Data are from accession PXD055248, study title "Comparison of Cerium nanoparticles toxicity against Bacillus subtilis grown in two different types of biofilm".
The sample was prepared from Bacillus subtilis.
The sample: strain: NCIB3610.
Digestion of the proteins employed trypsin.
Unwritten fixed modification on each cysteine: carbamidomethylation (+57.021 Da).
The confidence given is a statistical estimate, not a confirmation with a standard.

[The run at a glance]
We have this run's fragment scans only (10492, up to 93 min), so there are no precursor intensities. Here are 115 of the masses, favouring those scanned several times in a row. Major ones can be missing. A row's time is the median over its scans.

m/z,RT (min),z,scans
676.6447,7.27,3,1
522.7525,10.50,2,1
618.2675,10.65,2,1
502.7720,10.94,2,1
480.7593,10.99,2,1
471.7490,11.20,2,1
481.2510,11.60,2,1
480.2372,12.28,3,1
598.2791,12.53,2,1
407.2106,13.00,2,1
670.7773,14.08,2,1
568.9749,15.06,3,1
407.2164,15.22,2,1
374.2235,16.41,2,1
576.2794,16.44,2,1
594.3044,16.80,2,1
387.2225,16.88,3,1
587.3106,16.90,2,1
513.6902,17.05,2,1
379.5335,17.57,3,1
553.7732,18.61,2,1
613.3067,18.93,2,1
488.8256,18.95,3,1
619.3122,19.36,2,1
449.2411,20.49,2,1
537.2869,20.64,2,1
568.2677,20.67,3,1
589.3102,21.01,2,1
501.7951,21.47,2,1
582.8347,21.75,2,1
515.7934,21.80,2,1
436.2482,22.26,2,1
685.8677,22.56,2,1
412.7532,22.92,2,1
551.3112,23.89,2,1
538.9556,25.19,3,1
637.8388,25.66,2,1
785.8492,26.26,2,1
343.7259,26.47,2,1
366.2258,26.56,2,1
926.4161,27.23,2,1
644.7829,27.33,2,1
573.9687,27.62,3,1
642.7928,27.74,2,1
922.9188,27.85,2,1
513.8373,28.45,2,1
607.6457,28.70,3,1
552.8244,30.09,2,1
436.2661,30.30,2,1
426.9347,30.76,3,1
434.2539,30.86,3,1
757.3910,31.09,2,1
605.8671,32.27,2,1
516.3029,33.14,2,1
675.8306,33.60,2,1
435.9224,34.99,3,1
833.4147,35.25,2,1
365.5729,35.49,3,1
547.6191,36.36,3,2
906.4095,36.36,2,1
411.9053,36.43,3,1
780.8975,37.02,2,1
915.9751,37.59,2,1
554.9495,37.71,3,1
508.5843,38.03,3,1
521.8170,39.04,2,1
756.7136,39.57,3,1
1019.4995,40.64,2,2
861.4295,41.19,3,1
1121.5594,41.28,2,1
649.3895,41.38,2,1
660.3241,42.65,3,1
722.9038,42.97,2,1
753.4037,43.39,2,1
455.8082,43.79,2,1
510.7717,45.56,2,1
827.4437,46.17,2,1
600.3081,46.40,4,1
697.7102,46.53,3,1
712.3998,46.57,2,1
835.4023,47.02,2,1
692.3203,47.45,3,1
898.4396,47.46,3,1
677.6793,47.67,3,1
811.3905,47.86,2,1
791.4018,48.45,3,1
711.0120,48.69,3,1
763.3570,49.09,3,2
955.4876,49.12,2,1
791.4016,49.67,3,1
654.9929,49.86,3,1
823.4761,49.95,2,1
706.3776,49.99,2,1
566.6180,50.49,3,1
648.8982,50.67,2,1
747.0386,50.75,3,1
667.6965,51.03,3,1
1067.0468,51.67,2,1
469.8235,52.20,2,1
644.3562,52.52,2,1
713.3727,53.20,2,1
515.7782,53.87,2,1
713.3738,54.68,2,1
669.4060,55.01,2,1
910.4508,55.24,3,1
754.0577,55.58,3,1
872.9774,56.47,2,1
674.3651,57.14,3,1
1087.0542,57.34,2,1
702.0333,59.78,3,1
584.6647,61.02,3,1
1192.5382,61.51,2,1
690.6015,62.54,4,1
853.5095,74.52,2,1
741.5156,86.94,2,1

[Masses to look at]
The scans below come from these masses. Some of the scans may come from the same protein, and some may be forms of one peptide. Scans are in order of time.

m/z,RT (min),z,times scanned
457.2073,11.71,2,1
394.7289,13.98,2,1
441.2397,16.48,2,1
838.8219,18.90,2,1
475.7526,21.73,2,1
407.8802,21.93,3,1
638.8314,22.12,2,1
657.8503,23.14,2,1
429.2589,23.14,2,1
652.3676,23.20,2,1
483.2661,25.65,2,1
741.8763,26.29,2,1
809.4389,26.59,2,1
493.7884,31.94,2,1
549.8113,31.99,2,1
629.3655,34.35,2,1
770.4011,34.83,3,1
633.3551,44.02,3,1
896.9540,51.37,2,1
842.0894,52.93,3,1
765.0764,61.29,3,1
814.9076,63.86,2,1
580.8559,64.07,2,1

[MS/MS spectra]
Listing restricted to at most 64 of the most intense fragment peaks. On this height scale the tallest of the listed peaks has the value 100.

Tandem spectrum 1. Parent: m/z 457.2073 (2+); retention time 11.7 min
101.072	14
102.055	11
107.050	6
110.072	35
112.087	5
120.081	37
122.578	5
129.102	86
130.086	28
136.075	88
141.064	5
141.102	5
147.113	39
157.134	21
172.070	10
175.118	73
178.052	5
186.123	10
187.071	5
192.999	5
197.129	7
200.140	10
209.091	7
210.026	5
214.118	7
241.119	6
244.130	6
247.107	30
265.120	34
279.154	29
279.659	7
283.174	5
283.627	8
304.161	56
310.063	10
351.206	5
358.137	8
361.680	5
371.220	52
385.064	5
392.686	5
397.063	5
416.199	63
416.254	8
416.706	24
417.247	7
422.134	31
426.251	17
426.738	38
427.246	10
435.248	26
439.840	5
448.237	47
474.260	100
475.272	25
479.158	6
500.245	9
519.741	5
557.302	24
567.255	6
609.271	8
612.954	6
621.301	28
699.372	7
Top candidate: EYM(+15.99)GIER, 99%
From: Peroxiredoxin Bcp (ygaF, Q796Y8)
Fragment assignments:
101.072	14	?
102.055	11	a1
107.050	6	?
110.072	35	?
112.087	5	immonium R-NH3
120.081	37	?
122.578	5	?
129.102	86	?
130.086	28	?
136.075	88	immonium Y
141.064	5	?
141.102	5	?
147.113	39	?
157.134	21	?
172.070	10	?
175.118	73	y1
178.052	5	?
186.123	10	?
187.071	5	?
192.999	5	?
197.129	7	?
200.140	10	?
209.091	7	?
210.026	5	?
214.118	7	?
241.119	6	?
244.130	6	?
247.107	30	?
265.120	34	a2
279.154	29	?
279.659	7	?
283.174	5	?
283.627	8	?
304.161	56	y2
310.063	10	?
351.206	5	?
358.137	8	?
361.680	5	?
371.220	52	?
385.064	5	?
392.686	5	y6++
397.063	5	?
416.199	63	?
416.254	8	?
416.706	24	?
417.247	7	y3
422.134	31	b3-H2O
426.251	17	?
426.738	38	?
427.246	10	?
435.248	26	?
439.840	5	?
448.237	47	?
474.260	100	?
475.272	25	?
479.158	6	b4-H2O
500.245	9	?
519.741	5	?
557.302	24	y5-CH4SO
567.255	6	?
609.271	8	?
612.954	6	?
621.301	28	y5
699.372	7	?

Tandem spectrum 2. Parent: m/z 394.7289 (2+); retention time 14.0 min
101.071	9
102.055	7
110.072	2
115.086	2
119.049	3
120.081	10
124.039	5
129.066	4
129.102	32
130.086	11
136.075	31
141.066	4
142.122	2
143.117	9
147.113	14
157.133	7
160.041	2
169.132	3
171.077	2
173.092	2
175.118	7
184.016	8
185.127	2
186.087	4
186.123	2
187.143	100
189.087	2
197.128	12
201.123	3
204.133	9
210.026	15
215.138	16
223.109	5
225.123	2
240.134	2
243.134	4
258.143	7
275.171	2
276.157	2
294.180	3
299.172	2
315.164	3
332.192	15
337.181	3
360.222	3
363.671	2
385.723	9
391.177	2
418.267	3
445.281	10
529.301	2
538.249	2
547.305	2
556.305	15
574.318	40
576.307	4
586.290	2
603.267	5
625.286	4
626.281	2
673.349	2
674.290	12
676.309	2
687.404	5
Top candidate: TIEIGQK, 99%
From: Peroxiredoxin Bcp (ygaF, Q796Y8)
Fragment assignments:
101.071	9	immonium Q
102.055	7	immonium E
110.072	2	?
115.086	2	?
119.049	3	?
120.081	10	?
124.039	5	?
129.066	4	?
129.102	32	y1-H2O
130.086	11	y1-NH3
136.075	31	?
141.066	4	?
142.122	2	?
143.117	9	?
147.113	14	y1
157.133	7	?
160.041	2	?
169.132	3	?
171.077	2	?
173.092	2	?
175.118	7	?
184.016	8	?
185.127	2	?
186.087	4	internal GQ
186.123	2	?
187.143	100	a2
189.087	2	?
197.128	12	b2-H2O
201.123	3	?
204.133	9	?
210.026	15	?
215.138	16	b2
223.109	5	?
225.123	2	internal IE-H2O
240.134	2	?
243.134	4	internal IE
258.143	7	y2-NH3
275.171	2	y2
276.157	2	?
294.180	3	?
299.172	2	internal IGQ
315.164	3	y3-NH3
332.192	15	y3
337.181	3	?
360.222	3	?
363.671	2	?
385.723	9	precursor-H2O++
391.177	2	?
418.267	3	?
445.281	10	y4
529.301	2	?
538.249	2	?
547.305	2	?
556.305	15	y5-H2O
574.318	40	y5
576.307	4	?
586.290	2	?
603.267	5	?
625.286	4	?
626.281	2	?
673.349	2	?
674.290	12	?
676.309	2	?
687.404	5	y6

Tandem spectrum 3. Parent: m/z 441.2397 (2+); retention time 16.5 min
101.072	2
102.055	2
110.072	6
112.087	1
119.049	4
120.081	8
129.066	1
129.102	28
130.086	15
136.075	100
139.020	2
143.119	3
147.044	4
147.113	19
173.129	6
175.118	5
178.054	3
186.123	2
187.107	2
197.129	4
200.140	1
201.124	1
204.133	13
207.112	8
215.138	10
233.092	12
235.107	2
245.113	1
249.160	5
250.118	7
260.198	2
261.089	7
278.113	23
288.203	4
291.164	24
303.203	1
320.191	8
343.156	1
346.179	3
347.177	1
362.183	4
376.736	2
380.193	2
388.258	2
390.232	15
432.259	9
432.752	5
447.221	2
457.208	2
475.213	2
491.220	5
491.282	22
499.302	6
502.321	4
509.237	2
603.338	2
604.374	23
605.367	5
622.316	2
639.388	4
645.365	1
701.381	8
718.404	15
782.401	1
Top candidate: YNITVSGK, 99%
From: Uncharacterized protein YlqB (ylqB, O31737)
Fragment assignments:
101.072	2	?
102.055	2	?
110.072	6	?
112.087	1	?
119.049	4	?
120.081	8	?
129.066	1	?
129.102	28	y1-H2O
130.086	15	y1-NH3
136.075	100	immonium Y
139.020	2	?
143.119	3	?
147.044	4	?
147.113	19	y1
173.129	6	internal TV-CO
175.118	5	?
178.054	3	?
186.123	2	y2-H2O
187.107	2	y2-NH3
197.129	4	internal IT-H2O
200.140	1	?
201.124	1	internal TV
204.133	13	y2
207.112	8	?
215.138	10	internal IT
233.092	12	?
235.107	2	?
245.113	1	?
249.160	5	?
250.118	7	a2
260.198	2	?
261.089	7	b2-NH3
278.113	23	b2
288.203	4	?
291.164	24	y3
303.203	1	?
320.191	8	?
343.156	1	?
346.179	3	?
347.177	1	?
362.183	4	?
376.736	2	?
380.193	2	?
388.258	2	?
390.232	15	y4
432.259	9	?
432.752	5	?
447.221	2	?
457.208	2	?
475.213	2	b4-NH3
491.220	5	?
491.282	22	y5
499.302	6	?
502.321	4	?
509.237	2	?
603.338	2	?
604.374	23	y6
605.367	5	?
622.316	2	?
639.388	4	?
645.365	1	?
701.381	8	y7-NH3
718.404	15	y7
782.401	1	?
Probable second peptide in the scan: EIHELIK (2+, m/z 441.26): y2 260.198, b3 380.193, y4 502.321, b4 509.237, b5 622.316

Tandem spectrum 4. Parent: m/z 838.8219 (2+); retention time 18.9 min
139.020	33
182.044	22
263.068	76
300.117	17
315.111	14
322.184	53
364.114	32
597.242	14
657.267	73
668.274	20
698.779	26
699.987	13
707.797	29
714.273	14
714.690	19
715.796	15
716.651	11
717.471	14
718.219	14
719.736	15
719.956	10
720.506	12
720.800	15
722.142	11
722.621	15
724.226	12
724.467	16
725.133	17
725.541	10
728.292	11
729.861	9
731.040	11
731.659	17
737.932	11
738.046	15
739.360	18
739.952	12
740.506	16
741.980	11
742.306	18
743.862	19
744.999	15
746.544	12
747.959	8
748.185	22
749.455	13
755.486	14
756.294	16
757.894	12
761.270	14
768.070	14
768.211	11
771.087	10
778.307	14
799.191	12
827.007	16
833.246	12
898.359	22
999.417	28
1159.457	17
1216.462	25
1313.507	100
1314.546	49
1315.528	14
Top candidate: DM(+15.99)TPGCTTEACDFR, 99%
From: Peroxiredoxin Bcp (ygaF, Q796Y8)
Fragment assignments:
139.020	33	?
182.044	22	?
263.068	76	b2
300.117	17	b3-CH4SO
315.111	14	internal PGC
322.184	53	y2
364.114	32	b3
597.242	14	y4
657.267	73	y11++
668.274	20	y5
698.779	26	y12-H2O++
699.987	13	?
707.797	29	y12++
714.273	14	?
714.690	19	?
715.796	15	?
716.651	11	?
717.471	14	?
718.219	14	?
719.736	15	?
719.956	10	?
720.506	12	?
720.800	15	?
722.142	11	?
722.621	15	?
724.226	12	?
724.467	16	?
725.133	17	?
725.541	10	?
728.292	11	?
729.861	9	?
731.040	11	?
731.659	17	?
737.932	11	?
738.046	15	?
739.360	18	?
739.952	12	?
740.506	16	?
741.980	11	?
742.306	18	?
743.862	19	?
744.999	15	?
746.544	12	?
747.959	8	?
748.185	22	?
749.455	13	?
755.486	14	?
756.294	16	?
757.894	12	?
761.270	14	b7-H2O
768.070	14	?
768.211	11	?
771.087	10	?
778.307	14	?
799.191	12	?
827.007	16	?
833.246	12	?
898.359	22	y7
999.417	28	y8
1159.457	17	y9
1216.462	25	y10
1313.507	100	y11
1314.546	49	?
1315.528	14	?

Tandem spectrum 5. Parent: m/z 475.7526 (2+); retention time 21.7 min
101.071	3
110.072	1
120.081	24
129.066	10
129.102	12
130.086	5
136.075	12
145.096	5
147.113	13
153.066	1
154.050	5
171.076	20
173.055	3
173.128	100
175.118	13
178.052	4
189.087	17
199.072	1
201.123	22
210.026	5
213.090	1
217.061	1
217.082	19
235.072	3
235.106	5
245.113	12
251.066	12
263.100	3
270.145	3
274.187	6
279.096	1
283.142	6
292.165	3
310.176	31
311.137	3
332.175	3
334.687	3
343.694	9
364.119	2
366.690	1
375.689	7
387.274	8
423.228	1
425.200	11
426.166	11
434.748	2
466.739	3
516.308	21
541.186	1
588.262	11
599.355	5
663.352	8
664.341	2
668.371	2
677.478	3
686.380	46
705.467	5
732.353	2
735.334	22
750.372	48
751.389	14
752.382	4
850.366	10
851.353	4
Top candidate: SLSM(+15.99)ELVR, 99%
From: Fructose-1,6-bisphosphatase class 2 (glpX, Q03224)
Fragment assignments:
101.071	3	?
110.072	1	?
120.081	24	?
129.066	10	?
129.102	12	?
130.086	5	?
136.075	12	?
145.096	5	?
147.113	13	?
153.066	1	?
154.050	5	?
171.076	20	?
173.055	3	?
173.128	100	a2
175.118	13	y1
178.052	4	?
189.087	17	?
199.072	1	?
201.123	22	b2
210.026	5	?
213.090	1	?
217.061	1	?
217.082	19	?
235.072	3	?
235.106	5	?
245.113	12	?
251.066	12	?
263.100	3	?
270.145	3	b3-H2O
274.187	6	y2
279.096	1	?
283.142	6	?
292.165	3	?
310.176	31	?
311.137	3	?
332.175	3	y5++
334.687	3	?
343.694	9	y6-CH4SO++
364.119	2	internal SM(+15.99)E
366.690	1	y6-H2O++
375.689	7	y6++
387.274	8	y3
423.228	1	y7-H2O++
425.200	11	?
426.166	11	?
434.748	2	?
466.739	3	precursor-H2O++
516.308	21	y4
541.186	1	?
588.262	11	?
599.355	5	?
663.352	8	y5
664.341	2	?
668.371	2	?
677.478	3	?
686.380	46	y6-CH4SO
705.467	5	?
732.353	2	?
735.334	22	?
750.372	48	y6
751.389	14	?
752.382	4	?
850.366	10	?
851.353	4	?

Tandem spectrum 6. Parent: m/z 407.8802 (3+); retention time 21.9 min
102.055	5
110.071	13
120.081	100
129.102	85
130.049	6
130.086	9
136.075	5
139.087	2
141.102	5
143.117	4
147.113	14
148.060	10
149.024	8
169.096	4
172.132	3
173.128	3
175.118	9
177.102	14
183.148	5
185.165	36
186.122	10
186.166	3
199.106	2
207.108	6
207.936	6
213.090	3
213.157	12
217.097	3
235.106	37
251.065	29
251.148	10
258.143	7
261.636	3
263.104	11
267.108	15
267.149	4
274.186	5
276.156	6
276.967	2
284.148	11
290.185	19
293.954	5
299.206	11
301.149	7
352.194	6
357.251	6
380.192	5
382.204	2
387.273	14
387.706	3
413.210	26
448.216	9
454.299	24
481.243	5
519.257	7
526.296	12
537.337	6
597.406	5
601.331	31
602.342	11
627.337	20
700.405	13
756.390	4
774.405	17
Top candidate: GKDFFTLHEK, 99%
From: General stress protein 20U (dps, P80879)
Fragment assignments:
102.055	5	immonium E
110.071	13	immonium H
120.081	100	immonium F
129.102	85	y1-H2O
130.049	6	?
130.086	9	y1-NH3
136.075	5	?
139.087	2	?
141.102	5	?
143.117	4	?
147.113	14	y1
148.060	10	?
149.024	8	?
169.096	4	b2-NH3
172.132	3	?
173.128	3	?
175.118	9	?
177.102	14	?
183.148	5	?
185.165	36	?
186.122	10	b2
186.166	3	?
199.106	2	?
207.108	6	y3++
207.936	6	?
213.090	3	?
213.157	12	?
217.097	3	?
235.106	37	?
251.065	29	?
251.148	10	?
258.143	7	y2-H2O
261.636	3	?
263.104	11	?
267.108	15	?
267.149	4	?
274.186	5	?
276.156	6	y2
276.967	2	?
284.148	11	?
290.185	19	?
293.954	5	?
299.206	11	?
301.149	7	b3
352.194	6	internal TLH
357.251	6	?
380.192	5	internal LHE
382.204	2	?
387.273	14	?
387.706	3	y6++
413.210	26	y3
448.216	9	b4
454.299	24	?
481.243	5	?
519.257	7	?
526.296	12	y4
537.337	6	?
597.406	5	?
601.331	31	?
602.342	11	?
627.337	20	y5
700.405	13	?
756.390	4	y6-H2O
774.405	17	y6

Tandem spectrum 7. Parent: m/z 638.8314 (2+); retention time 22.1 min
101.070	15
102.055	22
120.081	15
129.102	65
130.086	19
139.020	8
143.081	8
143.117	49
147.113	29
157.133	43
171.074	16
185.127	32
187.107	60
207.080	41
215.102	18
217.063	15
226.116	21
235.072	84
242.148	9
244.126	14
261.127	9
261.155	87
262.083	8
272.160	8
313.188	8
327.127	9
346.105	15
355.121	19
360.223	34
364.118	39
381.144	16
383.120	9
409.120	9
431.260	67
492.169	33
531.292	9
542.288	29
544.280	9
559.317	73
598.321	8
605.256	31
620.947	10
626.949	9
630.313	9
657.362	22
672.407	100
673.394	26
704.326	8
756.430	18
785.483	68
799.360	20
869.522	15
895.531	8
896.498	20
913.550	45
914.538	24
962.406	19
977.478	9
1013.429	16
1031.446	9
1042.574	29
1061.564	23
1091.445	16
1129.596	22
Top candidate: M(+15.99)SEQLIQAVNK, 99%
From: General stress protein 20U (dps, P80879)
Fragment assignments:
101.070	15	immonium Q
102.055	22	immonium E
120.081	15	?
129.102	65	y1-H2O
130.086	19	y1-NH3
139.020	8	?
143.081	8	?
143.117	49	?
147.113	29	y1
157.133	43	?
171.074	16	b2-CH4SO
185.127	32	?
187.107	60	?
207.080	41	a2
215.102	18	?
217.063	15	b2-H2O
226.116	21	?
235.072	84	b2
242.148	9	internal QL
244.126	14	y2-NH3
261.127	9	?
261.155	87	y2
262.083	8	?
272.160	8	?
313.188	8	internal IQA
327.127	9	?
346.105	15	b3-H2O
355.121	19	?
360.223	34	y3
364.118	39	b3
381.144	16	?
383.120	9	?
409.120	9	?
431.260	67	y4
492.169	33	b4
531.292	9	?
542.288	29	y5-NH3
544.280	9	?
559.317	73	y5
598.321	8	?
605.256	31	b5
620.947	10	?
626.949	9	?
630.313	9	precursor-NH3++
657.362	22	?
672.407	100	y6
673.394	26	?
704.326	8	?
756.430	18	?
785.483	68	y7
799.360	20	?
869.522	15	?
895.531	8	?
896.498	20	?
913.550	45	y8
914.538	24	?
962.406	19	?
977.478	9	?
1013.429	16	?
1031.446	9	?
1042.574	29	y9
1061.564	23	?
1091.445	16	?
1129.596	22	?

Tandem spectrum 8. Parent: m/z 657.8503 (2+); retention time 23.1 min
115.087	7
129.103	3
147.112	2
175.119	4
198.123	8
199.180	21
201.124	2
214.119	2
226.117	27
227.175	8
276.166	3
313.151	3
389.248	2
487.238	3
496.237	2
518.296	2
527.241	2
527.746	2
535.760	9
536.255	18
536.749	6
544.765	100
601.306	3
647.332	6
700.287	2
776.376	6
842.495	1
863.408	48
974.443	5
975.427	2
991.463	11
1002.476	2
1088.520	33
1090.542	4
Top candidate: LLPQSEEEITR, 99%
From: Fructose-1,6-bisphosphatase class 2 (glpX, Q03224)
Fragment assignments:
115.087	7	?
129.103	3	?
147.112	2	?
175.119	4	y1
198.123	8	internal PQ-CO
199.180	21	a2
201.124	2	?
214.119	2	?
226.117	27	internal PQ
227.175	8	b2
276.166	3	y2
313.151	3	internal PQS
389.248	2	y3
487.238	3	?
496.237	2	y8++
518.296	2	y4
527.241	2	?
527.746	2	?
535.760	9	y9-H2O++
536.255	18	y9-NH3++
536.749	6	?
544.765	100	y9++
601.306	3	y10++
647.332	6	y5
700.287	2	?
776.376	6	y6
842.495	1	?
863.408	48	y7
974.443	5	y8-NH3
975.427	2	?
991.463	11	y8
1002.476	2	?
1088.520	33	y9
1090.542	4	?

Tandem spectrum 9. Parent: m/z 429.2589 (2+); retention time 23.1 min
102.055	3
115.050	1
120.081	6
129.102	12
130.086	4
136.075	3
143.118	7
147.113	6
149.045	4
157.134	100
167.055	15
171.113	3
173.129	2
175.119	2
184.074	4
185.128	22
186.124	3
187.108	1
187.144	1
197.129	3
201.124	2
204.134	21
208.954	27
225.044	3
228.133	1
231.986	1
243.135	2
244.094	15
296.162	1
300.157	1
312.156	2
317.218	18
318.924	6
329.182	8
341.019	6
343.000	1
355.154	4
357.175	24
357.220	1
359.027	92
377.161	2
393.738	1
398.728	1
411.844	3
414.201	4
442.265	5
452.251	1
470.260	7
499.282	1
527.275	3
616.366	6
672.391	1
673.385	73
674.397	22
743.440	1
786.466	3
Top candidate: ALGGEIIGK, 99%
From: Fructose-1,6-bisphosphatase class 2 (glpX, Q03224)
Fragment assignments:
102.055	3	immonium E
115.050	1	internal GG
120.081	6	?
129.102	12	y1-H2O
130.086	4	y1-NH3
136.075	3	?
143.118	7	internal LG-CO
147.113	6	y1
149.045	4	?
157.134	100	a2
167.055	15	?
171.113	3	internal LG
173.129	2	?
175.119	2	?
184.074	4	?
185.128	22	b2
186.124	3	y2-H2O
187.108	1	y2-NH3
187.144	1	?
197.129	3	?
201.124	2	?
204.134	21	y2
208.954	27	?
225.044	3	?
228.133	1	internal LGG
231.986	1	?
243.135	2	internal EI
244.094	15	internal GGE
296.162	1	?
300.157	1	internal GEI
312.156	2	?
317.218	18	y3
318.924	6	?
329.182	8	?
341.019	6	?
343.000	1	?
355.154	4	?
357.175	24	internal LGGE
357.220	1	?
359.027	92	?
377.161	2	?
393.738	1	y8++
398.728	1	?
411.844	3	?
414.201	4	?
442.265	5	?
452.251	1	?
470.260	7	?
499.282	1	?
527.275	3	?
616.366	6	y6
672.391	1	?
673.385	73	y7
674.397	22	?
743.440	1	?
786.466	3	y8

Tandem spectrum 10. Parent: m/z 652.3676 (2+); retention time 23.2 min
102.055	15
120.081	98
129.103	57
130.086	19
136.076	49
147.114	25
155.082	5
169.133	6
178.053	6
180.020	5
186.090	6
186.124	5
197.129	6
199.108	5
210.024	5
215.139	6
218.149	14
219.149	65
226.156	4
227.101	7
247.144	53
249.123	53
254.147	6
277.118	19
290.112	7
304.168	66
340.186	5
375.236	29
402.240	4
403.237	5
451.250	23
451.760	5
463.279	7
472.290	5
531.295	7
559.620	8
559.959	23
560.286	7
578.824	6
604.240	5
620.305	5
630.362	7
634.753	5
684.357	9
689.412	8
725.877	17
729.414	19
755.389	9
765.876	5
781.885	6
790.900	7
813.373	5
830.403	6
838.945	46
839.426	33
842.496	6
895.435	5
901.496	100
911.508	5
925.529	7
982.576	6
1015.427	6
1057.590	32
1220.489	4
Top candidate: FVGVPDKETIAK, 99%
From: Protein translocase subunit SecDF (secDF, O32047)
Fragment assignments:
102.055	15	immonium E
120.081	98	immonium F
129.103	57	y1-H2O
130.086	19	y1-NH3
136.076	49	?
147.114	25	y1
155.082	5	?
169.133	6	internal VP-CO
178.053	6	?
180.020	5	?
186.090	6	?
186.124	5	?
197.129	6	internal VP
199.108	5	?
210.024	5	?
215.139	6	internal TI
218.149	14	y2
219.149	65	a2
226.156	4	?
227.101	7	?
247.144	53	b2
249.123	53	?
254.147	6	internal GVP
277.118	19	?
290.112	7	?
304.168	66	b3
340.186	5	?
375.236	29	a4
402.240	4	?
403.237	5	b4
451.250	23	y8++
451.760	5	?
463.279	7	?
472.290	5	?
531.295	7	?
559.620	8	?
559.959	23	?
560.286	7	?
578.824	6	y11++
604.240	5	?
620.305	5	?
630.362	7	?
634.753	5	?
684.357	9	internal PDKETI
689.412	8	y6
725.877	17	?
729.414	19	?
755.389	9	?
765.876	5	?
781.885	6	?
790.900	7	?
813.373	5	?
830.403	6	?
838.945	46	?
839.426	33	?
842.496	6	?
895.435	5	?
901.496	100	y8
911.508	5	?
925.529	7	?
982.576	6	y9-H2O
1015.427	6	?
1057.590	32	y10
1220.489	4	?

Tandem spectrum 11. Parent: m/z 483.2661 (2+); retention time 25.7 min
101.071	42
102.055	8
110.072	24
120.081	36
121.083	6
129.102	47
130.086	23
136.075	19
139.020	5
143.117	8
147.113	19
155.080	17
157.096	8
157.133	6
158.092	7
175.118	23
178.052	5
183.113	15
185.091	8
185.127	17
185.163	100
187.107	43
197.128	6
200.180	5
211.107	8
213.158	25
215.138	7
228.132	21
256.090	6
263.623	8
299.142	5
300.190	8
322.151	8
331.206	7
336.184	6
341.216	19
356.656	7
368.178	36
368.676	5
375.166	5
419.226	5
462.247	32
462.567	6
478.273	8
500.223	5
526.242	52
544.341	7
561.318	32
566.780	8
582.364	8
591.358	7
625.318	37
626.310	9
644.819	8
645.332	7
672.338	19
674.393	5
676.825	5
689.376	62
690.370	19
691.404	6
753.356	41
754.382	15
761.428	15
Top candidate: LVQVGFM(+15.99)R, 98%
From: Inositol 2-dehydrogenase/D-chiro-inositol 3-dehydrogenase (iolG, P26935)
Fragment assignments:
101.071	42	immonium Q
102.055	8	?
110.072	24	?
120.081	36	immonium F
121.083	6	immonium F iso1
129.102	47	?
130.086	23	?
136.075	19	?
139.020	5	?
143.117	8	?
147.113	19	?
155.080	17	?
157.096	8	?
157.133	6	?
158.092	7	y1-NH3
175.118	23	y1
178.052	5	?
183.113	15	?
185.091	8	?
185.127	17	?
185.163	100	a2
187.107	43	?
197.128	6	?
200.180	5	?
211.107	8	?
213.158	25	b2
215.138	7	?
228.132	21	?
256.090	6	?
263.623	8	y4++
299.142	5	?
300.190	8	?
322.151	8	y2
331.206	7	?
336.184	6	?
341.216	19	b3
356.656	7	?
368.178	36	?
368.676	5	y6-NH3++
375.166	5	?
419.226	5	?
462.247	32	?
462.567	6	?
478.273	8	?
500.223	5	?
526.242	52	y4
544.341	7	?
561.318	32	?
566.780	8	?
582.364	8	?
591.358	7	?
625.318	37	y5
626.310	9	?
644.819	8	?
645.332	7	?
672.338	19	?
674.393	5	?
676.825	5	?
689.376	62	?
690.370	19	?
691.404	6	?
753.356	41	y6
754.382	15	?
761.428	15	?

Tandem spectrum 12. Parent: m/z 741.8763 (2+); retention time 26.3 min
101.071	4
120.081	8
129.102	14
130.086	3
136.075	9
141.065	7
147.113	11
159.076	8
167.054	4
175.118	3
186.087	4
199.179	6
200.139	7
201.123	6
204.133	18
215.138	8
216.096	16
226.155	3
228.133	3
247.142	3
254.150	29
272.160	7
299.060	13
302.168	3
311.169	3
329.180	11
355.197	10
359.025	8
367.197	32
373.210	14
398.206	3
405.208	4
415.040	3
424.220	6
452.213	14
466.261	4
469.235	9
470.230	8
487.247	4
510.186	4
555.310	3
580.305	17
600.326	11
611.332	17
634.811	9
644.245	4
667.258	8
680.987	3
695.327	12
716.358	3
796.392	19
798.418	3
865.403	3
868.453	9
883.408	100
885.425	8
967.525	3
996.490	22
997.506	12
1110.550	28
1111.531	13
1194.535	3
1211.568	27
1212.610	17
Top candidate: ASITNISTDGGVYGK, 99%
From: Uncharacterized protein YlqB (ylqB, O31737)
Fragment assignments:
101.071	4	?
120.081	8	?
129.102	14	y1-H2O
130.086	3	y1-NH3
136.075	9	immonium Y
141.065	7	b2-H2O
147.113	11	y1
159.076	8	b2
167.054	4	?
175.118	3	?
186.087	4	?
199.179	6	?
200.139	7	internal NI-CO
201.123	6	internal SI
204.133	18	y2
215.138	8	internal IT
216.096	16	internal TN
226.155	3	?
228.133	3	internal NI
247.142	3	?
254.150	29	b3-H2O
272.160	7	b3
299.060	13	?
302.168	3	internal SIT
311.169	3	internal ITN-H2O
329.180	11	internal ITN
355.197	10	b4-H2O
359.025	8	?
367.197	32	y3
373.210	14	b4
398.206	3	?
405.208	4	?
415.040	3	?
424.220	6	?
452.213	14	?
466.261	4	y4
469.235	9	b5-H2O
470.230	8	b5-NH3
487.247	4	b5
510.186	4	?
555.310	3	?
580.305	17	y6
600.326	11	b6
611.332	17	?
634.811	9	?
644.245	4	?
667.258	8	?
680.987	3	?
695.327	12	y7
716.358	3	?
796.392	19	y8
798.418	3	?
865.403	3	y9-H2O
868.453	9	?
883.408	100	y9
885.425	8	b9-H2O
967.525	3	?
996.490	22	y10
997.506	12	?
1110.550	28	y11
1111.531	13	?
1194.535	3	y12-NH3
1211.568	27	y12
1212.610	17	?

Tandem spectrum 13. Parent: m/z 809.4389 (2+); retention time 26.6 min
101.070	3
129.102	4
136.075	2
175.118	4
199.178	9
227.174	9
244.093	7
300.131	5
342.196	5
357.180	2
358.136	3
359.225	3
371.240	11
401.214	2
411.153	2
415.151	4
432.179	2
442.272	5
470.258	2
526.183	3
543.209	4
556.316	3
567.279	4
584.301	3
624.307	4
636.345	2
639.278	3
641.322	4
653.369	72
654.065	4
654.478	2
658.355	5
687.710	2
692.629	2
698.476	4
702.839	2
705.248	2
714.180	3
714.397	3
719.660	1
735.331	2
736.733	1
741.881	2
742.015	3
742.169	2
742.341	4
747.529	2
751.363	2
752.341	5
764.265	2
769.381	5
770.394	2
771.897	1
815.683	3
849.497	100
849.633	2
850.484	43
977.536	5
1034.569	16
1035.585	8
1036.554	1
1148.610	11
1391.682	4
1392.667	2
Top candidate: LLDQNGQPVPNAPVR, 99%
From: Uncharacterized protein YlqB (ylqB, O31737)
Fragment assignments:
101.070	3	immonium Q
129.102	4	?
136.075	2	?
175.118	4	y1
199.178	9	a2
227.174	9	b2
244.093	7	internal DQ
300.131	5	internal QNG
342.196	5	b3
357.180	2	?
358.136	3	internal DQN
359.225	3	?
371.240	11	y3
401.214	2	?
411.153	2	?
415.151	4	internal DQNG
432.179	2	?
442.272	5	y4
470.258	2	b4
526.183	3	?
543.209	4	?
556.316	3	y5
567.279	4	b5-NH3
584.301	3	b5
624.307	4	?
636.345	2	y6-NH3
639.278	3	?
641.322	4	b6
653.369	72	y6
654.065	4	?
654.478	2	?
658.355	5	?
687.710	2	?
692.629	2	?
698.476	4	?
702.839	2	?
705.248	2	?
714.180	3	?
714.397	3	?
719.660	1	?
735.331	2	?
736.733	1	?
741.881	2	?
742.015	3	?
742.169	2	?
742.341	4	?
747.529	2	?
751.363	2	b7-H2O
752.341	5	?
764.265	2	?
769.381	5	b7
770.394	2	?
771.897	1	?
815.683	3	?
849.497	100	y8
849.633	2	?
850.484	43	?
977.536	5	y9
1034.569	16	y10
1035.585	8	?
1036.554	1	?
1148.610	11	y11
1391.682	4	y13
1392.667	2	?

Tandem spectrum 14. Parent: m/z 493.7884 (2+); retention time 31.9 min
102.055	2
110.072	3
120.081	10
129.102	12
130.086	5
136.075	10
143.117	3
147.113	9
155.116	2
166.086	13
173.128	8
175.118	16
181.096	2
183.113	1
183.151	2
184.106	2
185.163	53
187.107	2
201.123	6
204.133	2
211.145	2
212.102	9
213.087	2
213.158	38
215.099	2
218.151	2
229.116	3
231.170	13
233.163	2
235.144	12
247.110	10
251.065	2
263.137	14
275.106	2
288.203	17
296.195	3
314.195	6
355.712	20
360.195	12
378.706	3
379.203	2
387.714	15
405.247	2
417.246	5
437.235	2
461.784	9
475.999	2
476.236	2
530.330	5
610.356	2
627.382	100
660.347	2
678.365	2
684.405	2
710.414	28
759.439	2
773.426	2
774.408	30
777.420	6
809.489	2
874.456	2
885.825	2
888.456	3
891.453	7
Top candidate: IVM(+15.99)PIELR, 99%
From: Putative transition state regulator Abh (abh, P39758)
Fragment assignments:
102.055	2	immonium E
110.072	3	?
120.081	10	?
129.102	12	?
130.086	5	?
136.075	10	?
143.117	3	?
147.113	9	?
155.116	2	?
166.086	13	?
173.128	8	?
175.118	16	y1
181.096	2	?
183.113	1	?
183.151	2	internal PI-CO
184.106	2	?
185.163	53	a2
187.107	2	?
201.123	6	?
204.133	2	?
211.145	2	internal PI
212.102	9	?
213.087	2	?
213.158	38	b2
215.099	2	?
218.151	2	?
229.116	3	?
231.170	13	?
233.163	2	?
235.144	12	?
247.110	10	internal VM(+15.99)
251.065	2	?
263.137	14	?
275.106	2	?
288.203	17	y2
296.195	3	b3-CH4SO
314.195	6	y5++
355.712	20	y6-CH4SO++
360.195	12	b3
378.706	3	y6-H2O++
379.203	2	y6-NH3++
387.714	15	y6++
405.247	2	?
417.246	5	y3
437.235	2	?
461.784	9	?
475.999	2	?
476.236	2	?
530.330	5	y4
610.356	2	y5-NH3
627.382	100	y5
660.347	2	?
678.365	2	?
684.405	2	?
710.414	28	?
759.439	2	?
773.426	2	?
774.408	30	?
777.420	6	?
809.489	2	y7-CH4SO
874.456	2	?
885.825	2	?
888.456	3	?
891.453	7	?

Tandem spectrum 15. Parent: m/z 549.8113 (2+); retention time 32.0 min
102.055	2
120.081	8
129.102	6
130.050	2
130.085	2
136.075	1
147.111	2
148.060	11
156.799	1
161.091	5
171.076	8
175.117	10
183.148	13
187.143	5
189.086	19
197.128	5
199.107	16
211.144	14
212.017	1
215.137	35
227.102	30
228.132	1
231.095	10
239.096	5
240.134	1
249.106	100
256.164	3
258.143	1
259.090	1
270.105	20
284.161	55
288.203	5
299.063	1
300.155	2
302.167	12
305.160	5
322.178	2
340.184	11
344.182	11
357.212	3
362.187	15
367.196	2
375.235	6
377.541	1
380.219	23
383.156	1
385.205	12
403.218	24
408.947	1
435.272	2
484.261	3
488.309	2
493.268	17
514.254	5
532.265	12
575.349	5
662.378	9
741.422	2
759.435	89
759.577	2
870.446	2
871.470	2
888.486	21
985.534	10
Top candidate: LPEPSSISLR, 99%
From: Inositol 2-dehydrogenase/D-chiro-inositol 3-dehydrogenase (iolG, P26935)
Fragment assignments:
102.055	2	immonium E
120.081	8	?
129.102	6	?
130.050	2	?
130.085	2	?
136.075	1	?
147.111	2	?
148.060	11	?
156.799	1	?
161.091	5	?
171.076	8	?
175.117	10	y1
183.148	13	a2
187.143	5	?
189.086	19	?
197.128	5	?
199.107	16	?
211.144	14	b2
212.017	1	?
215.137	35	?
227.102	30	?
228.132	1	?
231.095	10	?
239.096	5	?
240.134	1	?
249.106	100	?
256.164	3	?
258.143	1	?
259.090	1	?
270.105	20	?
284.161	55	?
288.203	5	y2
299.063	1	?
300.155	2	?
302.167	12	?
305.160	5	?
322.178	2	b3-H2O
340.184	11	b3
344.182	11	?
357.212	3	?
362.187	15	?
367.196	2	?
375.235	6	y3
377.541	1	?
380.219	23	y7++
383.156	1	?
385.205	12	internal PSSI
403.218	24	?
408.947	1	?
435.272	2	?
484.261	3	y9-H2O++
488.309	2	?
493.268	17	y9++
514.254	5	?
532.265	12	?
575.349	5	y5
662.378	9	y6
741.422	2	y7-H2O
759.435	89	y7
759.577	2	?
870.446	2	?
871.470	2	?
888.486	21	y8
985.534	10	y9

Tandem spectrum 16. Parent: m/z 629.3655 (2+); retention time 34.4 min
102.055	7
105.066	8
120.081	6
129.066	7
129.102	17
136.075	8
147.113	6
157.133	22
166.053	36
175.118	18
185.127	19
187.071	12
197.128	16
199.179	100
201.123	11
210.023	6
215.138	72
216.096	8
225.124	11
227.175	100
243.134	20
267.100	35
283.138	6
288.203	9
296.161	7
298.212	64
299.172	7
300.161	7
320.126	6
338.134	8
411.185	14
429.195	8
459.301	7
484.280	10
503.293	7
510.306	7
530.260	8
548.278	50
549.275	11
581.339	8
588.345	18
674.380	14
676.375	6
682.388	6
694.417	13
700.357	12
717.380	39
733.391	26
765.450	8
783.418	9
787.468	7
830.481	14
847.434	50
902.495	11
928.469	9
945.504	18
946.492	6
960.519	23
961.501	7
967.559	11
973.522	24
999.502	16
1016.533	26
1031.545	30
Top candidate: LLALNGKPIATM(+15.99), 99%
From: General stress protein 20U (dps, P80879)
Fragment assignments:
102.055	7	y1-CH4SO
105.066	8	?
120.081	6	?
129.066	7	?
129.102	17	?
136.075	8	?
147.113	6	?
157.133	22	internal LA-CO
166.053	36	y1
175.118	18	?
185.127	19	internal LA
187.071	12	?
197.128	16	?
199.179	100	a2
201.123	11	?
210.023	6	?
215.138	72	?
216.096	8	?
225.124	11	?
227.175	100	b2
243.134	20	?
267.100	35	y2
283.138	6	?
288.203	9	?
296.161	7	?
298.212	64	b3
299.172	7	internal ALN
300.161	7	?
320.126	6	y3-H2O
338.134	8	y3
411.185	14	?
429.195	8	?
459.301	7	?
484.280	10	y5-CH4SO
503.293	7	?
510.306	7	?
530.260	8	y5-H2O
548.278	50	y5
549.275	11	?
581.339	8	?
588.345	18	?
674.380	14	?
676.375	6	y6
682.388	6	?
694.417	13	?
700.357	12	?
717.380	39	?
733.391	26	y7
765.450	8	?
783.418	9	?
787.468	7	?
830.481	14	?
847.434	50	y8
902.495	11	?
928.469	9	?
945.504	18	?
946.492	6	?
960.519	23	y9
961.501	7	?
967.559	11	y10-CH4SO
973.522	24	?
999.502	16	?
1016.533	26	?
1031.545	30	y10

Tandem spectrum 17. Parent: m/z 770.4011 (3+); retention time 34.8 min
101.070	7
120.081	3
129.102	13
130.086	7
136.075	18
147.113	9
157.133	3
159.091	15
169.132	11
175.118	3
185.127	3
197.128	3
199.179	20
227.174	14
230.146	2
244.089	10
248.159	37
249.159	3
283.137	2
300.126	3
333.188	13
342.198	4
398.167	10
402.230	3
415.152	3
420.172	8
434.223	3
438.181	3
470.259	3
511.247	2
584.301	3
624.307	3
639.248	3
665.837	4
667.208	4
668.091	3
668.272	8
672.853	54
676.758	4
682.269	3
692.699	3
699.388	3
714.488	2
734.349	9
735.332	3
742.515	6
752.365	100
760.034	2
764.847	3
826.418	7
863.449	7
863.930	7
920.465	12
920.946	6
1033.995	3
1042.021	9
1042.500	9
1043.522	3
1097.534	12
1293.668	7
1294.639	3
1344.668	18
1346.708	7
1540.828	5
Compared with scan 13, this peptide measures about 691.32 Da heavier. Recurring here: that scan's b2, b3, b4 and b5. Moved by the same mass: that scan's y8 to 1540.828 (y14 here).
Top candidate: LLDQNGQPVPNAPVRFEADTK, 99%
From: Uncharacterized protein YlqB (ylqB, O31737)
Fragment assignments:
101.070	7	immonium Q
120.081	3	immonium F
129.102	13	y1-H2O
130.086	7	y1-NH3
136.075	18	?
147.113	9	y1
157.133	3	?
159.091	15	?
169.132	11	internal PV-CO
175.118	3	?
185.127	3	?
197.128	3	internal PV
199.179	20	a2
227.174	14	b2
230.146	2	y2-H2O
244.089	10	internal DQ
248.159	37	y2
249.159	3	?
283.137	2	internal GQP
300.126	3	?
333.188	13	?
342.198	4	b3
398.167	10	?
402.230	3	?
415.152	3	?
420.172	8	?
434.223	3	y4
438.181	3	?
470.259	3	b4
511.247	2	?
584.301	3	b5
624.307	3	b6-NH3
639.248	3	?
665.837	4	?
667.208	4	?
668.091	3	?
668.272	8	?
672.853	54	y12++
676.758	4	?
682.269	3	?
692.699	3	?
699.388	3	?
714.488	2	?
734.349	9	?
735.332	3	?
742.515	6	?
752.365	100	b7-NH3
760.034	2	?
764.847	3	?
826.418	7	y15-NH3++
863.449	7	y16++
863.930	7	?
920.465	12	y17++
920.946	6	?
1033.995	3	?
1042.021	9	y19++
1042.500	9	?
1043.522	3	?
1097.534	12	?
1293.668	7	?
1294.639	3	?
1344.668	18	b13
1346.708	7	?
1540.828	5	y14

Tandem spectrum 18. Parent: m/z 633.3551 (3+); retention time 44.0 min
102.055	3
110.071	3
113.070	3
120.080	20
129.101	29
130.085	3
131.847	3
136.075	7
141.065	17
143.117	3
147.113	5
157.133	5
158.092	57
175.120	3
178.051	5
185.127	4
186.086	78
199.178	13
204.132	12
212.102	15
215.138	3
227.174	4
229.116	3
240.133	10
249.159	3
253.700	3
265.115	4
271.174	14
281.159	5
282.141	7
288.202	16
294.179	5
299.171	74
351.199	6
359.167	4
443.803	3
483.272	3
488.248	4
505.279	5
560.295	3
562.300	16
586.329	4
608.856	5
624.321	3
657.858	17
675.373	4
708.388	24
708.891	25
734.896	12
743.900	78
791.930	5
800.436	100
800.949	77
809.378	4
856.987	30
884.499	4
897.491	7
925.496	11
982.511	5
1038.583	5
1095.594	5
Top candidate: unassigned

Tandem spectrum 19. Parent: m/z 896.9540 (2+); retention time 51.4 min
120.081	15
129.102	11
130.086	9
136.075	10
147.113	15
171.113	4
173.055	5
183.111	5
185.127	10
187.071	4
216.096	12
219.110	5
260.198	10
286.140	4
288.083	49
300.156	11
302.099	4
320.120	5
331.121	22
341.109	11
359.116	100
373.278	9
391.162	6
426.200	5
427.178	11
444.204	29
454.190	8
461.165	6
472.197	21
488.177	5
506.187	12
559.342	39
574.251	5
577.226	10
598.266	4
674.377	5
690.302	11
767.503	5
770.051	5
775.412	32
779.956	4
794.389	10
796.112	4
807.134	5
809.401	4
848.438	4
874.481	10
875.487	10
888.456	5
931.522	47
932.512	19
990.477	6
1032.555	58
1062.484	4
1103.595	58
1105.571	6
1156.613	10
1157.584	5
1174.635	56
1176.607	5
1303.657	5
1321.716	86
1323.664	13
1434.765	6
Top candidate: GDDAIFAATGVTDGELLK, 99%
From: Fructose-1,6-bisphosphatase class 2 (glpX, Q03224)
Fragment assignments:
120.081	15	immonium F
129.102	11	y1-H2O
130.086	9	y1-NH3
136.075	10	?
147.113	15	y1
171.113	4	?
173.055	5	b2
183.111	5	?
185.127	10	internal AI
187.071	4	internal DA
216.096	12	?
219.110	5	internal FA
260.198	10	y2
286.140	4	?
288.083	49	b3
300.156	11	internal DAI
302.099	4	internal DDA
320.120	5	?
331.121	22	a4
341.109	11	b4-H2O
359.116	100	b4
373.278	9	y3
391.162	6	?
426.200	5	?
427.178	11	?
444.204	29	a5
454.190	8	b5-H2O
461.165	6	?
472.197	21	b5
488.177	5	?
506.187	12	?
559.342	39	y5
574.251	5	?
577.226	10	?
598.266	4	?
674.377	5	y6
690.302	11	b7
767.503	5	?
770.051	5	?
775.412	32	y7
779.956	4	?
794.389	10	?
796.112	4	?
807.134	5	?
809.401	4	?
848.438	4	?
874.481	10	y8
875.487	10	y8 iso1
888.456	5	precursor-NH3++
931.522	47	y9
932.512	19	?
990.477	6	?
1032.555	58	y10
1062.484	4	?
1103.595	58	y11
1105.571	6	?
1156.613	10	y12-H2O
1157.584	5	y12-NH3
1174.635	56	y12
1176.607	5	?
1303.657	5	?
1321.716	86	y13
1323.664	13	?
1434.765	6	y14

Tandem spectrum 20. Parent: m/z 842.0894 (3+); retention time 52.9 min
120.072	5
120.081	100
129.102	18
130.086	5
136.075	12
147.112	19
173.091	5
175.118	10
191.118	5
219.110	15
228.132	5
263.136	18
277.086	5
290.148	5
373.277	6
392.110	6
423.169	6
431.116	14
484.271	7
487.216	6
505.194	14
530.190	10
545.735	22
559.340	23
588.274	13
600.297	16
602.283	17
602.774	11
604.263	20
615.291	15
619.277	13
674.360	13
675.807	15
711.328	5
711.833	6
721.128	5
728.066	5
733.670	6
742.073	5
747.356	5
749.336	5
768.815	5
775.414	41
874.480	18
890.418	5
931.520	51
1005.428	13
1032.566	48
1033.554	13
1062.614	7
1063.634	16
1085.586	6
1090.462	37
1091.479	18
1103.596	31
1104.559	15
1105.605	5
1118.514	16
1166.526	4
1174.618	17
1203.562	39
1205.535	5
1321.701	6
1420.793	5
Against scan 19, the neutral mass is about 731.35 Da heavier. Recurring here: scan 19's y5, y7, y8, y9, y10, y11, y12 and y13. Moved by the same mass: that scan's b4 to 1090.462 (b10 here), b5 to 1203.562 (b11 here).
Top candidate: M(+15.99)EDLVKGDDAIFAATGVTDGELLK, 99%
From: Fructose-1,6-bisphosphatase class 2 (glpX, Q03224)
Fragment assignments:
120.072	5	?
120.081	100	immonium F
129.102	18	y1-H2O
130.086	5	y1-NH3
136.075	12	?
147.112	19	y1
173.091	5	internal AT
175.118	10	?
191.118	5	internal FA-CO
219.110	15	internal FA
228.132	5	?
263.136	18	?
277.086	5	b2
290.148	5	internal FAA
373.277	6	y3
392.110	6	b3
423.169	6	?
431.116	14	?
484.271	7	?
487.216	6	?
505.194	14	b4
530.190	10	?
545.735	22	b10++
559.340	23	y5
588.274	13	?
600.297	16	?
602.283	17	b11++
602.774	11	?
604.263	20	b5
615.291	15	?
619.277	13	?
674.360	13	y6
675.807	15	b12++
711.328	5	b13++
711.833	6	b13++ iso1
721.128	5	?
728.066	5	?
733.670	6	?
742.073	5	?
747.356	5	?
749.336	5	?
768.815	5	?
775.414	41	y7
874.480	18	y8
890.418	5	?
931.520	51	y9
1005.428	13	?
1032.566	48	y10
1033.554	13	?
1062.614	7	?
1063.634	16	?
1085.586	6	y11-H2O
1090.462	37	b10
1091.479	18	?
1103.596	31	y11
1104.559	15	?
1105.605	5	?
1118.514	16	?
1166.526	4	?
1174.618	17	y12
1203.562	39	b11
1205.535	5	?
1321.701	6	y13
1420.793	5	?

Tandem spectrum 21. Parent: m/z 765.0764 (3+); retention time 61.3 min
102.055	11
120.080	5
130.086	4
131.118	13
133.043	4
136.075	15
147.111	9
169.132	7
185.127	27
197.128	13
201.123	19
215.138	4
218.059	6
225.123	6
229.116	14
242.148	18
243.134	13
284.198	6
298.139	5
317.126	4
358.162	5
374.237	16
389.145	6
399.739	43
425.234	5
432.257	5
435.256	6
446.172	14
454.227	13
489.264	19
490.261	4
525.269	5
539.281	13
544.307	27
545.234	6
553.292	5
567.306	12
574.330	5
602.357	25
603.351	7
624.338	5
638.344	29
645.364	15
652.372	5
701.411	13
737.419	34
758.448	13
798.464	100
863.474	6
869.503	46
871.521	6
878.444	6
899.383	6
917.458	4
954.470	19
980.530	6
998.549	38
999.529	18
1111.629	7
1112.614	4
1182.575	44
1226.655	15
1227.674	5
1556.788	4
Top candidate: IAVGPEAVGCIDIEAPVIDNLK, 99%
From: Fructose-1,6-bisphosphatase class 2 (glpX, Q03224)
Fragment assignments:
102.055	11	immonium E
120.080	5	?
130.086	4	y1-NH3
131.118	13	?
133.043	4	immonium C(cam)
136.075	15	?
147.111	9	y1
169.132	7	internal PV-CO
185.127	27	b2
197.128	13	internal PV
201.123	19	internal ID-CO
215.138	4	internal IE-CO
218.059	6	internal GC
225.123	6	internal IE-H2O
229.116	14	internal ID
242.148	18	?
243.134	13	internal IE
284.198	6	b3
298.139	5	internal PEA
317.126	4	internal VGC
358.162	5	?
374.237	16	y3
389.145	6	internal CID
399.739	43	y7++
425.234	5	internal PVID
432.257	5	?
435.256	6	y8++
446.172	14	?
454.227	13	internal PEAVG
489.264	19	y4
490.261	4	?
525.269	5	?
539.281	13	internal PVIDN
544.307	27	?
545.234	6	?
553.292	5	?
567.306	12	b6
574.330	5	?
602.357	25	y5
603.351	7	?
624.338	5	?
638.344	29	b7
645.364	15	?
652.372	5	?
701.411	13	y6
737.419	34	b8
758.448	13	?
798.464	100	y7
863.474	6	?
869.503	46	y8
871.521	6	?
878.444	6	?
899.383	6	?
917.458	4	?
954.470	19	b10
980.530	6	y9-H2O
998.549	38	y9
999.529	18	?
1111.629	7	y10
1112.614	4	?
1182.575	44	b12
1226.655	15	y11
1227.674	5	?
1556.788	4	y14

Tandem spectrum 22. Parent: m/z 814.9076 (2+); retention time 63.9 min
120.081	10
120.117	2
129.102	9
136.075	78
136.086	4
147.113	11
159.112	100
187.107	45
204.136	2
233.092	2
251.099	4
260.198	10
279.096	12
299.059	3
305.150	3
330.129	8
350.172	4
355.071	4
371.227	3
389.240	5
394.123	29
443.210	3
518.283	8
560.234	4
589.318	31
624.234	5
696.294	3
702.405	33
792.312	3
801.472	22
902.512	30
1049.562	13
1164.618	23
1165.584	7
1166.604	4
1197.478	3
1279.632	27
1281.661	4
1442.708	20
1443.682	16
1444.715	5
Top candidate: SVYDDFTVIAEELK, 99%
From: General stress protein 20U (dps, P80879)
Fragment assignments:
120.081	10	immonium F
120.117	2	?
129.102	9	y1-H2O
136.075	78	immonium Y
136.086	4	?
147.113	11	y1
159.112	100	a2
187.107	45	b2
204.136	2	?
233.092	2	?
251.099	4	?
260.198	10	y2
279.096	12	internal YD
299.059	3	?
305.150	3	?
330.129	8	internal AEE
350.172	4	b3
355.071	4	?
371.227	3	y3-H2O
389.240	5	y3
394.123	29	internal YDD
443.210	3	?
518.283	8	y4
560.234	4	?
589.318	31	y5
624.234	5	?
696.294	3	?
702.405	33	y6
792.312	3	?
801.472	22	y7
902.512	30	y8
1049.562	13	?
1164.618	23	y10
1165.584	7	?
1166.604	4	?
1197.478	3	?
1279.632	27	y11
1281.661	4	?
1442.708	20	y12
1443.682	16	?
1444.715	5	?

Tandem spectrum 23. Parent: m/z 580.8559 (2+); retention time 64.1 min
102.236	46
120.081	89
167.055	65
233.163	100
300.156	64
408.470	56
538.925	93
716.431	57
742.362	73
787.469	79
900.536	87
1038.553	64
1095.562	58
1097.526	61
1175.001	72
Top candidate: FLLALLVESR, 90%
From: Protein translocase subunit SecDF (secDF, O32047)
Fragment assignments:
102.236	46	?
120.081	89	immonium F
167.055	65	?
233.163	100	a2
300.156	64	?
408.470	56	?
538.925	93	?
716.431	57	y6
742.362	73	?
787.469	79	y7
900.536	87	y8
1038.553	64	?
1095.562	58	?
1097.526	61	?
1175.001	72	?

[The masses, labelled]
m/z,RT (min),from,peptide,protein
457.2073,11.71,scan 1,EYM(+15.99)GIER,ygaF
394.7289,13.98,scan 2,TIEIGQK,ygaF
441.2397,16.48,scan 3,YNITVSGK,ylqB
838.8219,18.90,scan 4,DM(+15.99)TPGCTTEACDFR,ygaF
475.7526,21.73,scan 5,SLSM(+15.99)ELVR,glpX
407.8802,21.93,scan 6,GKDFFTLHEK,dps
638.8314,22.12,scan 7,M(+15.99)SEQLIQAVNK,dps
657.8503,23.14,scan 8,LLPQSEEEITR,glpX
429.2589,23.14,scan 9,ALGGEIIGK,glpX
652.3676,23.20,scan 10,FVGVPDKETIAK,secDF
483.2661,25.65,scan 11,LVQVGFM(+15.99)R,iolG
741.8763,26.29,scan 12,ASITNISTDGGVYGK,ylqB
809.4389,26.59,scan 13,LLDQNGQPVPNAPVR,ylqB
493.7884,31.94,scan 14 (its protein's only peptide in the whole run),IVM(+15.99)PIELR,abh (rests on one peptide)
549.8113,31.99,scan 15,LPEPSSISLR,iolG
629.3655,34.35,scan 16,LLALNGKPIATM(+15.99),dps
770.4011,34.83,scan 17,LLDQNGQPVPNAPVRFEADTK,ylqB
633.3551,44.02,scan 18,not assigned,-
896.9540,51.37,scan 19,GDDAIFAATGVTDGELLK,glpX
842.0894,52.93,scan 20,M(+15.99)EDLVKGDDAIFAATGVTDGELLK,glpX
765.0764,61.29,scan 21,IAVGPEAVGCIDIEAPVIDNLK,glpX
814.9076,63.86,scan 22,SVYDDFTVIAEELK,dps
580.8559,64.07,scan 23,FLLALLVESR,secDF

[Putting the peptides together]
- Scans 1, 2 and 4: 3 peptides of Peroxiredoxin Bcp (ygaF, Q796Y8). These scans cover residues 2-8, 40-53 and 114-120 of its 157 residues.
- Scans 3, 12, 13 and 17: 4 peptides of Uncharacterized protein YlqB (ylqB, O31737). These scans cover residues 34-48 and 61-89 of its 161 residues.
- Scans 5, 8, 9, 19, 20 and 21: 6 peptides of Fructose-1,6-bisphosphatase class 2 (glpX, Q03224). These scans cover residues 4-11, 123-144, 223-242 and 256-279 of its 321 residues.
- Scans 6, 7, 16 and 22: 4 peptides of General stress protein 20U (dps, P80879). These scans cover residues 1-11, 32-41, 60-71 and 95-108 of its 145 residues.
- Scans 10 and 23: 2 peptides of Protein translocase subunit SecDF (secDF, O32047). These scans cover residues 403-412 and 529-540 of its 737 residues.
- Scans 11 and 15: 2 peptides of Inositol 2-dehydrogenase/D-chiro-inositol 3-dehydrogenase (iolG, P26935). These scans cover residues 120-127 and 250-259 of its 344 residues.